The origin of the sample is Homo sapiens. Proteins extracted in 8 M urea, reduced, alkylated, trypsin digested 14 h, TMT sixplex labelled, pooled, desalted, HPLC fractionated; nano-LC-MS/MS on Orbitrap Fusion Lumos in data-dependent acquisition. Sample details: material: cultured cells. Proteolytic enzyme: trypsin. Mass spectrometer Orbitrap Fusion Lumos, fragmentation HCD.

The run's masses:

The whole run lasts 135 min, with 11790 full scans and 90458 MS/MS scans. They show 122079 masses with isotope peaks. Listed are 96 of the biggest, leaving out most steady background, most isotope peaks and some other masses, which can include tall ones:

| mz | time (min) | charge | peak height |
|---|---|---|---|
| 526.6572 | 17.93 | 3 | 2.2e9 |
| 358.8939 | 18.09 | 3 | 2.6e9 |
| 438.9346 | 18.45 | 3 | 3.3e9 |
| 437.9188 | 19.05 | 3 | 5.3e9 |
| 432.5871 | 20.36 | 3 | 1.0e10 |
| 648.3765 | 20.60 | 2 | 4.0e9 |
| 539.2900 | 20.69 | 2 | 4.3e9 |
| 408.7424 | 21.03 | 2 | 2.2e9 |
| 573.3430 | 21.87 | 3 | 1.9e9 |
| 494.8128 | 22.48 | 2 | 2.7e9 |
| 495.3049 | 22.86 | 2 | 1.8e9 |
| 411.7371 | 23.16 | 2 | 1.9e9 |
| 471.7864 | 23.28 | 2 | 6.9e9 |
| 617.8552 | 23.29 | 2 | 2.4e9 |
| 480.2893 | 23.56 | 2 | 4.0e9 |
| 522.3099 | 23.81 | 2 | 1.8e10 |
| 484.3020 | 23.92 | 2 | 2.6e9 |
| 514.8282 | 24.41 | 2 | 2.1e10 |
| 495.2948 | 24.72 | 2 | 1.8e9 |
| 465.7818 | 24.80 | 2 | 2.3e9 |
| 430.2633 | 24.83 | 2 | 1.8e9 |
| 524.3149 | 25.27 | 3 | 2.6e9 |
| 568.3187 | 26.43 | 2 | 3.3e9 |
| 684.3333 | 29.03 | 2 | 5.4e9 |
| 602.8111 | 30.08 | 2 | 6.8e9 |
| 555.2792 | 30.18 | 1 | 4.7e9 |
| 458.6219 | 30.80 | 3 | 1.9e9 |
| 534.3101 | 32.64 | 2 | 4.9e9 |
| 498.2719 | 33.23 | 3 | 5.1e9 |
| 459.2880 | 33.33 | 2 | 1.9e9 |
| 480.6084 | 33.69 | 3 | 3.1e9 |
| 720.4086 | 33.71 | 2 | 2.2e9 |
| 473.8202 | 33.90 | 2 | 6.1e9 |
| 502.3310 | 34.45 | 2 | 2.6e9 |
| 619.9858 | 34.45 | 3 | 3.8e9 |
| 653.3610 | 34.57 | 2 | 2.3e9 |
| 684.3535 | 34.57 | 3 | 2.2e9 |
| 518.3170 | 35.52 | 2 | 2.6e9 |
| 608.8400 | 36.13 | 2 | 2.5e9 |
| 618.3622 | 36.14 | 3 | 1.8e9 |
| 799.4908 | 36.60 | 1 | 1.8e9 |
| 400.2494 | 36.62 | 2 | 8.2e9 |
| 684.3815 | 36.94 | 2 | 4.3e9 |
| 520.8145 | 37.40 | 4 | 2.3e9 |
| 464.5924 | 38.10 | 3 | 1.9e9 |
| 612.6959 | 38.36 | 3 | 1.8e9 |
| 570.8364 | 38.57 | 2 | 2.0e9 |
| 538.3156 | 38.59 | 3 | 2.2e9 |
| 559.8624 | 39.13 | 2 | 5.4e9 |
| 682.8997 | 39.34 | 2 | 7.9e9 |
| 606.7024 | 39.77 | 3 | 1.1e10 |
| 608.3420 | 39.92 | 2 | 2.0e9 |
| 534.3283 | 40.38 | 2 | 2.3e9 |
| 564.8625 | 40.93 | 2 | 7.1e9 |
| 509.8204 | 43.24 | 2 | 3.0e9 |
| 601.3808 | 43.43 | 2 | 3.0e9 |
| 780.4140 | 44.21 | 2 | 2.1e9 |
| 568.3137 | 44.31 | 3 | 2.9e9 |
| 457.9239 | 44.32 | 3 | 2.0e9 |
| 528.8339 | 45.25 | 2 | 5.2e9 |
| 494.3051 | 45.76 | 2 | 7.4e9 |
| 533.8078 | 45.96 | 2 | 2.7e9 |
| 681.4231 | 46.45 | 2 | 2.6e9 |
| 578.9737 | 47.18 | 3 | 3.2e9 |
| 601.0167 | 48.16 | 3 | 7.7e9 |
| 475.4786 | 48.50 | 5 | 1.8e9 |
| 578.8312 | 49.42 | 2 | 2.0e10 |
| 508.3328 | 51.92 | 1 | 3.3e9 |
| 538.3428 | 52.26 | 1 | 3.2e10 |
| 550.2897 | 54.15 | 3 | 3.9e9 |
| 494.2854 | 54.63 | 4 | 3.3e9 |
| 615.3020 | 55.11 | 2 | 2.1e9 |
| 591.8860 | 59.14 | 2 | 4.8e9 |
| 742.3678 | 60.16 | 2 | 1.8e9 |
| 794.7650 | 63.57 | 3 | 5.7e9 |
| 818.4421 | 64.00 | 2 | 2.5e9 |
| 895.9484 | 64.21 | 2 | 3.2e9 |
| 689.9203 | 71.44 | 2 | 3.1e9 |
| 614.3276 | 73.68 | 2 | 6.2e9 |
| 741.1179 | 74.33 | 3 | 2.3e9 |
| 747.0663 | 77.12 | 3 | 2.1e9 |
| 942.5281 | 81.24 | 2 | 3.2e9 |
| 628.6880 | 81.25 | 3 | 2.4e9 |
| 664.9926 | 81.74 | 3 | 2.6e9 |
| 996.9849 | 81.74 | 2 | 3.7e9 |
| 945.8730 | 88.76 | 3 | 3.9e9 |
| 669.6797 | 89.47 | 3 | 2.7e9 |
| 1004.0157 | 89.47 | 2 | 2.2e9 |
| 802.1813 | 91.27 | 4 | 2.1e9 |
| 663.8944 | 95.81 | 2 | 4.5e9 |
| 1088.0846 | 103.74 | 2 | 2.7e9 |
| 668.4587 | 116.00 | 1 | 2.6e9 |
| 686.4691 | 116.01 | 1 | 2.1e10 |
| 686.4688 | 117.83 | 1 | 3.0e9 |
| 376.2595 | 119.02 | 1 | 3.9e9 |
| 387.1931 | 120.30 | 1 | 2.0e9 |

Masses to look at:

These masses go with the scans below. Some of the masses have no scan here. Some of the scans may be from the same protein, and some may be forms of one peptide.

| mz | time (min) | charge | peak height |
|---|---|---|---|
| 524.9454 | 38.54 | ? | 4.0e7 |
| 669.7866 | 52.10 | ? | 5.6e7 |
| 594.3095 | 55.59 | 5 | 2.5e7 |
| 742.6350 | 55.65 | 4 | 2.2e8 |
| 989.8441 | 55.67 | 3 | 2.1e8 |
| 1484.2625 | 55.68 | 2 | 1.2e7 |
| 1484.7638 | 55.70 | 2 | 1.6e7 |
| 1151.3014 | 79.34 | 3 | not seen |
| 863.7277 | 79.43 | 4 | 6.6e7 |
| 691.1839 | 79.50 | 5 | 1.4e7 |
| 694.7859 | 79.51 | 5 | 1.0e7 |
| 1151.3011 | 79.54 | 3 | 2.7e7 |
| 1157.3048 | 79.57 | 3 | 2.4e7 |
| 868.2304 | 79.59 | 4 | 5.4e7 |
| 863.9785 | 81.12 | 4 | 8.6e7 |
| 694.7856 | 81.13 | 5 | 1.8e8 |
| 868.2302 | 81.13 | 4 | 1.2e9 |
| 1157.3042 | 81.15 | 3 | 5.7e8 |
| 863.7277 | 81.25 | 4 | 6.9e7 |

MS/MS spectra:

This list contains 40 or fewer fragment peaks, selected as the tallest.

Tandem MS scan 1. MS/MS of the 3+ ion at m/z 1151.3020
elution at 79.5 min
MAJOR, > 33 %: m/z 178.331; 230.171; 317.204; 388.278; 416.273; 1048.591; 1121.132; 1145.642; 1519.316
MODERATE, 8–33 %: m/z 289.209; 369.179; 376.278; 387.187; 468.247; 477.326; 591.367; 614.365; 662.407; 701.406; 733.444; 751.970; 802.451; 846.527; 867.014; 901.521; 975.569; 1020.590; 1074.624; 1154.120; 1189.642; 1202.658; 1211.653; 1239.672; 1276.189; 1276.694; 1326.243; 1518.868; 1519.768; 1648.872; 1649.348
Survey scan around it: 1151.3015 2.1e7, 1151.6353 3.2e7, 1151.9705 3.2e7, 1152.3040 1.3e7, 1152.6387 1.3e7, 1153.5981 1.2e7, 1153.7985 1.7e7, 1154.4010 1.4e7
Putative peptide: [TMT6plex]-SVPTSTVFYPSD[Dehydrated]GVATEK[TMT6plex]AVELAANTK[TMT6plex]
Est. probability: 60%
Alternatives: [TMT6plex]-SVPTSTVFYPS[Dehydrated]DGVATEK[TMT6plex]AVELAANTK[TMT6plex] (20%); anything else (20%)
Fragment assignments for the leading candidate:
376.278  y(1)
477.326  y(2)
591.367  y(3)
662.407  y(4)
733.444  y(5)
846.527  y(6)
975.569  y(7)
1074.624  y(8)
751.970  y(10) 2+
867.014  y(12) 2+
1121.132  y(18) 2+
1202.658  y(19) 2+
1276.189  y(20) 2+
317.204  b(1)
416.273  b(2)
614.365  b(4)
701.406  b(5)
802.451  b(6)
901.521  b(7)
1048.591  b(8)
1211.653  b(9)
1154.120  b(18) 2+
1189.642  b(19) 2+
1020.590  y(16)-NH3 2+
289.209  a(1)
388.278  a(2)
1145.642  precursor-NH3 3+
387.187  internal PTST
230.171  tag ion
1276.694  y(20) 2+ isotope

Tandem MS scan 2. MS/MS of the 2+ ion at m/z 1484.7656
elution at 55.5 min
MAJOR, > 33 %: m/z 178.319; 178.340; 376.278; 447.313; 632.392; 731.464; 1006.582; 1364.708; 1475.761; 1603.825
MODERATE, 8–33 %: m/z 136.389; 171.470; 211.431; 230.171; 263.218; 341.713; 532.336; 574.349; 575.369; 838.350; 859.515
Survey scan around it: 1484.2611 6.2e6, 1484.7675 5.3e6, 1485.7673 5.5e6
Putative peptide: [TMT6plex]-TSRPENAIIYNN[Deamidated]NEDFQVGQAK[TMT6plex] at M+1
Est. probability: 90%
Fragment assignments:
376.278  y(1)
447.313  y(2)
575.369  y(3)
632.392  y(4)
731.464  y(5)
859.515  y(6)
1006.582  y(7)
1364.708  y(10)
574.349  b(3)
1603.825  b(12)
1475.761  precursor-NH3 2+
230.171  tag ion

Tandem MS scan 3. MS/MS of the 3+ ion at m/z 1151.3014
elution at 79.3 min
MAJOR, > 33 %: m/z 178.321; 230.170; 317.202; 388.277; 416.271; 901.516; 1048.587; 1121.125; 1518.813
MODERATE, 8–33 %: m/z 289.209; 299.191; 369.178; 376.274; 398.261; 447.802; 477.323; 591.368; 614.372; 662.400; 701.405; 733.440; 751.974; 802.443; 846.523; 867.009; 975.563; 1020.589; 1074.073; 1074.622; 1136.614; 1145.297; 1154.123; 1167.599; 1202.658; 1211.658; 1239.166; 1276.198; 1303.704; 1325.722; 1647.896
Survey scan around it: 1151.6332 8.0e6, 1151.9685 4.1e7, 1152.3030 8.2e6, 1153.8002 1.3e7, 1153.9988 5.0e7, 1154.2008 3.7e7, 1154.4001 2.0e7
Putative peptide: [TMT6plex]-SVPTSTVFYPSD[Dehydrated]GVATEK[TMT6plex]AVELAANTK[TMT6plex]
Est. probability: 55%
Alternatives: [TMT6plex]-SVPTSTVFYPS[Dehydrated]DGVATEK[TMT6plex]AVELAANTK[TMT6plex] (20%); [TMT6plex]-SVPTSTVFYPSDGVAT[Dehydrated]EK[TMT6plex]AVELAANTK[TMT6plex] (10%); [TMT6plex]-SVPTSTVFYPSDGVATE[Dehydrated]K[TMT6plex]AVELAANTK[TMT6plex] (5%)
Fragment assignments for the leading candidate:
376.274  y(1)
477.323  y(2)
591.368  y(3)
662.400  y(4)
733.440  y(5)
846.523  y(6)
975.563  y(7)
1074.622  y(8)
751.974  y(10) 2+
867.009  y(12) 2+
1121.125  y(18) 2+
1202.658  y(19) 2+
1276.198  y(20) 2+
1325.722  y(21) 2+
1518.813  y(25) 2+
317.202  b(1)
416.271  b(2)
614.372  b(4)
701.405  b(5)
802.443  b(6)
901.516  b(7)
1048.587  b(8)
1211.658  b(9)
1154.123  b(18) 2+
1239.166  b(20) 2+
1303.704  b(21) 2+
1020.589  y(16)-NH3 2+
398.261  b(2)-H2O
289.209  a(1)
388.277  a(2)
1145.297  precursor-H2O 3+
230.170  tag ion

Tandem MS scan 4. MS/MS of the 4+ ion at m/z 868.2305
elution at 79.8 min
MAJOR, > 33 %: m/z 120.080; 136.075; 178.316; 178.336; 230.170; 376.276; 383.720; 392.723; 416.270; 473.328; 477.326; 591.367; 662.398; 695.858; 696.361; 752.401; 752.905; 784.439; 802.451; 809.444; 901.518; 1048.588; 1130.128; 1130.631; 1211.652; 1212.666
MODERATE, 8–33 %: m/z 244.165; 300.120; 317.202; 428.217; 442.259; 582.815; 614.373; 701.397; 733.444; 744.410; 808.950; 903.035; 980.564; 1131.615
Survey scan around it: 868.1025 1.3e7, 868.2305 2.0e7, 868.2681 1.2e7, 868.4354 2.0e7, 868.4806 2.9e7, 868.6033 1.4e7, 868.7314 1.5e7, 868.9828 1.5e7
Putative peptide: [TMT6plex]-SVPTSTVFYPSDGVATEK[TMT6plex]AVELAANTK[TMT6plex]
Est. probability: 99%
Fragment assignments:
376.276  y(1)
477.326  y(2)
591.367  y(3)
662.398  y(4)
733.444  y(5)
1130.128  y(18) 2+
317.202  b(1)
416.270  b(2)
614.373  b(4)
701.397  b(5)
802.451  b(6)
901.518  b(7)
1048.588  b(8)
1211.652  b(9)
784.439  b(6)-H2O
300.120  internal PSD
120.080  imm F
136.075  imm Y
230.170  tag ion
1130.631  y(18) 2+ isotope

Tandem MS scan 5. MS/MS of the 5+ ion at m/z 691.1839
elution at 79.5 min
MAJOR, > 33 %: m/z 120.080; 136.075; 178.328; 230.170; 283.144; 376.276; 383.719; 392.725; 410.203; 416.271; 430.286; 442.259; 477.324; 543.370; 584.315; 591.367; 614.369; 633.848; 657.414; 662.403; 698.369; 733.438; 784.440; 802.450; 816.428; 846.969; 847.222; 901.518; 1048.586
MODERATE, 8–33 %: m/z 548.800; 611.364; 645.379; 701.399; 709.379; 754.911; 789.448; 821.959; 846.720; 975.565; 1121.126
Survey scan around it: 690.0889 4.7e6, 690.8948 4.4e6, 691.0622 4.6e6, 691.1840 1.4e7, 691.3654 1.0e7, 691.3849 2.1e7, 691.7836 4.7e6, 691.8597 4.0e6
Putative peptide: [TMT6plex]-SVPTSTVFYPSD[Dehydrated]GVATEK[TMT6plex]AVELAANTK[TMT6plex]
Est. probability: 45%
Alternatives: [TMT6plex]-SVPTSTVFYPSDGVAT[Dehydrated]EK[TMT6plex]AVELAANTK[TMT6plex] (20%); [TMT6plex]-SVPTSTVFYPS[Dehydrated]DGVATEK[TMT6plex]AVELAANTK[TMT6plex] (10%); [TMT6plex]-SVPTSTVFYPSDGVATE[Dehydrated]K[TMT6plex]AVELAANTK[TMT6plex] (10%); anything else (15%)
Fragment assignments for the leading candidate:
376.276  y(1)
477.324  y(2)
591.367  y(3)
662.403  y(4)
733.438  y(5)
975.565  y(7)
1121.126  y(18) 2+
416.271  b(2)
614.369  b(4)
701.399  b(5)
802.450  b(6)
901.518  b(7)
1048.586  b(8)
645.379  y(4)-NH3
784.440  b(6)-H2O
657.414  internal EK[TMT6plex]AV
120.080  imm F
136.075  imm Y
230.170  tag ion

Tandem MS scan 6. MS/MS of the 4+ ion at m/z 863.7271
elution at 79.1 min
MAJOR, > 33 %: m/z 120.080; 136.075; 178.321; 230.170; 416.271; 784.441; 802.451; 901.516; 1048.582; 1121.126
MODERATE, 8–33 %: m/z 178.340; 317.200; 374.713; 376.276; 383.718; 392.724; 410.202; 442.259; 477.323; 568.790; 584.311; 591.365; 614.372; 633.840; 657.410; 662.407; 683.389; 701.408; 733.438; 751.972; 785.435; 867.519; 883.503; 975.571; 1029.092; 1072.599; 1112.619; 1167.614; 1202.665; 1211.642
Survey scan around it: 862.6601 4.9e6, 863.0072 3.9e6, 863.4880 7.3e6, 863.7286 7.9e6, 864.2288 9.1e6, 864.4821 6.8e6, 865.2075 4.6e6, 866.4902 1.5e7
Putative peptide: [TMT6plex]-SVPTSTVFYPSD[Dehydrated]GVATEK[TMT6plex]AVELAANTK[TMT6plex]
Est. probability: 50%
Alternatives: [TMT6plex]-SVPTSTVFYPSDGVAT[Dehydrated]EK[TMT6plex]AVELAANTK[TMT6plex] (20%); [TMT6plex]-SVPTSTVFYPSDGVATE[Dehydrated]K[TMT6plex]AVELAANTK[TMT6plex] (10%); [TMT6plex]-SVPTSTVFYPS[Dehydrated]DGVATEK[TMT6plex]AVELAANTK[TMT6plex] (5%); anything else (15%)
Fragment assignments for the leading candidate:
376.276  y(1)
477.323  y(2)
591.365  y(3)
662.407  y(4)
733.438  y(5)
975.571  y(7)
751.972  y(10) 2+
1029.092  y(16) 2+
1072.599  y(17) 2+
1121.126  y(18) 2+
1202.665  y(19) 2+
317.200  b(1)
416.271  b(2)
614.372  b(4)
701.408  b(5)
802.451  b(6)
901.516  b(7)
1048.582  b(8)
1211.642  b(9)
1112.619  y(18)-NH3 2+
683.389  b(5)-H2O
784.441  b(6)-H2O
883.503  b(7)-H2O
657.410  internal EK[TMT6plex]AV
120.080  imm F
136.075  imm Y
230.170  tag ion

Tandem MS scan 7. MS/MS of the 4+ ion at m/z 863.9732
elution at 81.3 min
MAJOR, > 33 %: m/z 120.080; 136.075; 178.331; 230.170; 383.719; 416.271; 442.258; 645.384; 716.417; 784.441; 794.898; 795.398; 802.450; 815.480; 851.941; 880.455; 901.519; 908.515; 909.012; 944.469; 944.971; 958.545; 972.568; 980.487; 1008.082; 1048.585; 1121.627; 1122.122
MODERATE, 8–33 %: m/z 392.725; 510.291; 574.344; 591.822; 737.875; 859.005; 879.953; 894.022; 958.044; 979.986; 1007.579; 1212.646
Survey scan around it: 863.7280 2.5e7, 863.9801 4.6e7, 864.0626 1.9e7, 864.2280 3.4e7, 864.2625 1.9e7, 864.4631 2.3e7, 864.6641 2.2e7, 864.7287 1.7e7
Putative peptide: [TMT6plex]-SVPTSTVFYPSDGVATEK[TMT6plex]AVELAAN[Ammonia-loss]TK[TMT6plex]
Est. probability: 40%
Alternatives: anything else (60%)
Fragment assignments:
574.344  y(3)
645.384  y(4)
716.417  y(5)
958.545  y(7)
894.022  y(13) 2+
1121.627  y(18) 2+
416.271  b(2)
802.450  b(6)
901.519  b(7)
1048.585  b(8)
784.441  b(6)-H2O
120.080  imm F
136.075  imm Y
230.170  tag ion
1122.122  y(18) 2+ isotope

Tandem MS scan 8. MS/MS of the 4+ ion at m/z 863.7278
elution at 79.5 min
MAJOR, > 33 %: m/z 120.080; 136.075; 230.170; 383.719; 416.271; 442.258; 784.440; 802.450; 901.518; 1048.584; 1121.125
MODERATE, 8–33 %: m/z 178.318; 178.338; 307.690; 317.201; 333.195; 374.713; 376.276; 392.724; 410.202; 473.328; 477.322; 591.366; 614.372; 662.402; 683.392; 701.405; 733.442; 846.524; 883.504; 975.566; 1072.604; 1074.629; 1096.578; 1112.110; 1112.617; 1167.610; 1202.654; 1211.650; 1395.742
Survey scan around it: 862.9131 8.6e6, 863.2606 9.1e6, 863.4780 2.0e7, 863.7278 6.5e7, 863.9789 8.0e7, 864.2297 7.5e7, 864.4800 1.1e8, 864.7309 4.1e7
Putative peptide: [TMT6plex]-SVPTSTVFYPSD[Dehydrated]GVATEK[TMT6plex]AVELAANTK[TMT6plex]
Est. probability: 45%
Alternatives: [TMT6plex]-SVPTSTVFYPSDGVAT[Dehydrated]EK[TMT6plex]AVELAANTK[TMT6plex] (15%); [TMT6plex]-SVPTSTVFYPS[Dehydrated]DGVATEK[TMT6plex]AVELAANTK[TMT6plex] (15%); [TMT6plex]-SVPTSTVFYPSDGVATE[Dehydrated]K[TMT6plex]AVELAANTK[TMT6plex] (10%); anything else (15%)
Fragment assignments for the leading candidate:
376.276  y(1)
477.322  y(2)
591.366  y(3)
662.402  y(4)
733.442  y(5)
846.524  y(6)
975.566  y(7)
1074.629  y(8)
1072.604  y(17) 2+
1121.125  y(18) 2+
1202.654  y(19) 2+
317.201  b(1)
416.271  b(2)
614.372  b(4)
701.405  b(5)
802.450  b(6)
901.518  b(7)
1048.584  b(8)
1211.650  b(9)
1395.742  b(11)
1112.617  y(18)-NH3 2+
683.392  b(5)-H2O
784.440  b(6)-H2O
883.504  b(7)-H2O
120.080  imm F
136.075  imm Y
230.170  tag ion

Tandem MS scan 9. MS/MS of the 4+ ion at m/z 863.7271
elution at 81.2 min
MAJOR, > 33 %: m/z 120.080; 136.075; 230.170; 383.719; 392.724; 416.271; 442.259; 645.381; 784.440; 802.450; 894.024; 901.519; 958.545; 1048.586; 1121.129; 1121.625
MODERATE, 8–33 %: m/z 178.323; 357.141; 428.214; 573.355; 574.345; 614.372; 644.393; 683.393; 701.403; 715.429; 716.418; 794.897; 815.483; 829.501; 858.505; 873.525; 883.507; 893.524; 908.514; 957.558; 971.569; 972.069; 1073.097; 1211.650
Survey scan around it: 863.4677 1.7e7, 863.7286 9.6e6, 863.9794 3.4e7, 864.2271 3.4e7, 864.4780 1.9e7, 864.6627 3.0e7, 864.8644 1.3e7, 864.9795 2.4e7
Against scan 4, this peptide measures about 18.01 Da lighter. The peaks in common include that scan's b(2), b(4), b(5), b(6), b(7), b(8) and b(9). Shifted by that mass, divided by the ion's charge: that scan's y(3) to 573.355, y(4) to 644.393, y(5) to 715.429, y(18) 2+ to 1121.129.
Putative peptide: [TMT6plex]-SVPTSTVFYPSDGVATEK[TMT6plex]AVELAANT[Dehydrated]K[TMT6plex]
Est. probability: 85%
Alternatives: anything else (15%)
Fragment assignments:
573.355  y(3)
644.393  y(4)
715.429  y(5)
957.558  y(7)
893.524  y(13) 2+
971.569  y(15) 2+
1121.129  y(18) 2+
416.271  b(2)
614.372  b(4)
701.403  b(5)
802.450  b(6)
901.519  b(7)
1048.586  b(8)
1211.650  b(9)
683.393  b(5)-H2O
784.440  b(6)-H2O
883.507  b(7)-H2O
873.525  a(7)
357.141  internal PSDG
120.080  imm F
136.075  imm Y
230.170  tag ion
894.024  y(13) 2+ isotope
972.069  y(15) 2+ isotope
1121.625  y(18) 2+ isotope

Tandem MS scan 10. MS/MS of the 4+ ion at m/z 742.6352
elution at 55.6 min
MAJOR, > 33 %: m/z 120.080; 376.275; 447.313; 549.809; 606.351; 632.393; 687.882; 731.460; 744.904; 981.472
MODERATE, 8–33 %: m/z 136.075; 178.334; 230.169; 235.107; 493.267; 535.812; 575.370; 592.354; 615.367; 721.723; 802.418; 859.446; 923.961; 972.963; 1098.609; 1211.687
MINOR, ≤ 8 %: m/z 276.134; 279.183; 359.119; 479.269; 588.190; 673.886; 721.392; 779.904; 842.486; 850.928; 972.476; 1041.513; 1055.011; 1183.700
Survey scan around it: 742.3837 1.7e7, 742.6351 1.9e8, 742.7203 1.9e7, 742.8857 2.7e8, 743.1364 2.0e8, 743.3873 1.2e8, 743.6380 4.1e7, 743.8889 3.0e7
Putative peptide: [TMT6plex]-TSRPENAIIYNN[Deamidated]NEDFQVGQAK[TMT6plex]
Est. probability: 90%
Fragment assignments:
376.275  y(1)
447.313  y(2)
575.370  y(3)
632.393  y(4)
731.460  y(5)
493.267  b(7) 2+
1098.609  b(8)
549.809  b(8) 2+
1211.687  b(9)
606.351  b(9) 2+
687.882  b(10) 2+
744.904  b(11) 2+
802.418  b(12) 2+
859.446  b(13) 2+
923.961  b(14) 2+
981.472  b(15) 2+
1055.011  b(16) 2+
615.367  y(4)-NH3
842.486  y(6)-NH3
850.928  b(13)-NH3 2+
972.476  b(15)-H2O 2+
972.963  b(15)-NH3 2+
1183.700  a(9)
276.134  internal FQ
359.119  internal N[Deamidated]NE
120.080  imm F
136.075  imm Y
230.169  tag ion

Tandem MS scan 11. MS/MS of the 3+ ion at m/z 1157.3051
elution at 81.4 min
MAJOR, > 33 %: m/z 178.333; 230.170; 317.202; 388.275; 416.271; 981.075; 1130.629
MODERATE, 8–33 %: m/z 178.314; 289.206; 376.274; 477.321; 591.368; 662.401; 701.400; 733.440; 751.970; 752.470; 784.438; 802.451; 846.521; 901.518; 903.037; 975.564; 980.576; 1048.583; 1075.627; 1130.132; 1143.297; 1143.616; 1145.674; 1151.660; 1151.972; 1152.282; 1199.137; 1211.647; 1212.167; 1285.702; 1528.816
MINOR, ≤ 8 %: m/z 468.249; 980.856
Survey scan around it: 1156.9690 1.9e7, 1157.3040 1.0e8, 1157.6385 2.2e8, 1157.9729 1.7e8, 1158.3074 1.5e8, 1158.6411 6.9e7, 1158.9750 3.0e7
Same neutral mass as scan 4, at another charge, but 2 min later. Shared peaks include scan 4's b(8), b(9), y(1), y(2), y(3), y(4), y(5) and y(18) 2+.
Putative peptide: [TMT6plex]-SVPTSTVFYPSDGVATEK[TMT6plex]AVELAANTK[TMT6plex]
Est. probability: 99%
Fragment assignments:
376.274  y(1)
477.321  y(2)
591.368  y(3)
662.401  y(4)
733.440  y(5)
846.521  y(6)
975.564  y(7)
1145.674  y(9)
751.970  y(10) 2+
980.576  y(15) 2+
1130.132  y(18) 2+
317.202  b(1)
416.271  b(2)
701.400  b(5)
802.451  b(6)
901.518  b(7)
1048.583  b(8)
1211.647  b(9)
784.438  b(6)-H2O
289.206  a(1)
388.275  a(2)
230.170  tag ion
752.470  y(10) 2+ isotope
981.075  y(15) 2+ isotope
1130.629  y(18) 2+ isotope

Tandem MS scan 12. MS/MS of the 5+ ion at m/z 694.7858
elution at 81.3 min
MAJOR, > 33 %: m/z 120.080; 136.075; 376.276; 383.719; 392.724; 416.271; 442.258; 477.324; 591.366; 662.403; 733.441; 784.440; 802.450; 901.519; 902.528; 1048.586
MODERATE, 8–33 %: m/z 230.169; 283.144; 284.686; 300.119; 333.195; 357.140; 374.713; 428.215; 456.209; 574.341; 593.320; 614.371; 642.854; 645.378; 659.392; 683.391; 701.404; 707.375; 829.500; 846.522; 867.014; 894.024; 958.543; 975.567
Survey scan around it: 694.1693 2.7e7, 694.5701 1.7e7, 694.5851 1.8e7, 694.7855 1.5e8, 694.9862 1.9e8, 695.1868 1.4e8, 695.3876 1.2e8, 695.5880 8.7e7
Same neutral mass as scan 4, at another charge, but 2 min later. The peaks in common include scan 4's b(6), b(7), b(8), y(1), y(2), y(3), y(4) and y(5).
Putative peptide: [TMT6plex]-SVPTSTVFYPSDGVATEK[TMT6plex]AVELAANTK[TMT6plex]
Est. probability: 99%
Fragment assignments:
376.276  y(1)
477.324  y(2)
591.366  y(3)
662.403  y(4)
733.441  y(5)
846.522  y(6)
975.567  y(7)
867.014  y(12) 2+
902.528  y(13) 2+
416.271  b(2)
614.371  b(4)
701.404  b(5)
802.450  b(6)
901.519  b(7)
1048.586  b(8)
574.341  y(3)-NH3
645.378  y(4)-NH3
829.500  y(6)-NH3
958.543  y(7)-NH3
894.024  y(13)-NH3 2+
683.391  b(5)-H2O
784.440  b(6)-H2O
300.119  internal PSD
357.140  internal PSDG
456.209  internal PSDGV
659.392  internal ATEK[TMT6plex]
120.080  imm F
136.075  imm Y
230.169  tag ion

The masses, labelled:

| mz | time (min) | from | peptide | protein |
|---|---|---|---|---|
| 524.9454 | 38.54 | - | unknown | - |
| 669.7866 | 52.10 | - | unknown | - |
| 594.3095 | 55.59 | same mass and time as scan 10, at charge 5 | [TMT6plex]-TSRPENAIIYNN[Deamidated]NEDFQVGQAK[TMT6plex] | TKT |
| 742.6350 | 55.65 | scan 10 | [TMT6plex]-TSRPENAIIYNN[Deamidated]NEDFQVGQAK[TMT6plex] | TKT |
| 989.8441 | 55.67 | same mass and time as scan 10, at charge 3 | [TMT6plex]-TSRPENAIIYNN[Deamidated]NEDFQVGQAK[TMT6plex] | TKT |
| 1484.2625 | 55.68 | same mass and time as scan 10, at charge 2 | [TMT6plex]-TSRPENAIIYNN[Deamidated]NEDFQVGQAK[TMT6plex] | TKT |
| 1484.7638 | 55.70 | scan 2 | [TMT6plex]-TSRPENAIIYNN[Deamidated]NEDFQVGQAK[TMT6plex] at M+1 | TKT |
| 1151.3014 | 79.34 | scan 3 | [TMT6plex]-SVPTSTVFYPSD[Dehydrated]GVATEK[TMT6plex]AVELAANTK[TMT6plex] (site uncertain) | TKT |
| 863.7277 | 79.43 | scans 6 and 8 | [TMT6plex]-SVPTSTVFYPSD[Dehydrated]GVATEK[TMT6plex]AVELAANTK[TMT6plex] (site uncertain) | TKT |
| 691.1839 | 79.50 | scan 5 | [TMT6plex]-SVPTSTVFYPSD[Dehydrated]GVATEK[TMT6plex]AVELAANTK[TMT6plex] (site uncertain) | TKT |
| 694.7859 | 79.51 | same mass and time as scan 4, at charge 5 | [TMT6plex]-SVPTSTVFYPSDGVATEK[TMT6plex]AVELAANTK[TMT6plex] | TKT |
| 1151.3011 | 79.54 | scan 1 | [TMT6plex]-SVPTSTVFYPSD[Dehydrated]GVATEK[TMT6plex]AVELAANTK[TMT6plex] (uncertain) | TKT, if the peptide is right |
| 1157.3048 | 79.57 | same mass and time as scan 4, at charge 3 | [TMT6plex]-SVPTSTVFYPSDGVATEK[TMT6plex]AVELAANTK[TMT6plex] | TKT |
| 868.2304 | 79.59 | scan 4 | [TMT6plex]-SVPTSTVFYPSDGVATEK[TMT6plex]AVELAANTK[TMT6plex] | TKT |
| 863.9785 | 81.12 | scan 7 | [TMT6plex]-SVPTSTVFYPSDGVATEK[TMT6plex]AVELAAN[Ammonia-loss]TK[TMT6plex] (only a guess) | TKT, if the peptide is right |
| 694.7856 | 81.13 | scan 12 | [TMT6plex]-SVPTSTVFYPSDGVATEK[TMT6plex]AVELAANTK[TMT6plex] | TKT |
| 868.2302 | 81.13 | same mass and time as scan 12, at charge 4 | [TMT6plex]-SVPTSTVFYPSDGVATEK[TMT6plex]AVELAANTK[TMT6plex] | TKT |
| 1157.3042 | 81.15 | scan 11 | [TMT6plex]-SVPTSTVFYPSDGVATEK[TMT6plex]AVELAANTK[TMT6plex] | TKT |
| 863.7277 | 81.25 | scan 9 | [TMT6plex]-SVPTSTVFYPSDGVATEK[TMT6plex]AVELAANT[Dehydrated]K[TMT6plex] | TKT |

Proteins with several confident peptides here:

- Scans 2, 3, 4, 5, 6, 8, 9, 10, 11 and 12: 2 peptides of Transketolase (TKT, P29401). These scans cover residues 439-465 and 472-493 of its 623 residues. Scans 1 and 7 may belong here too.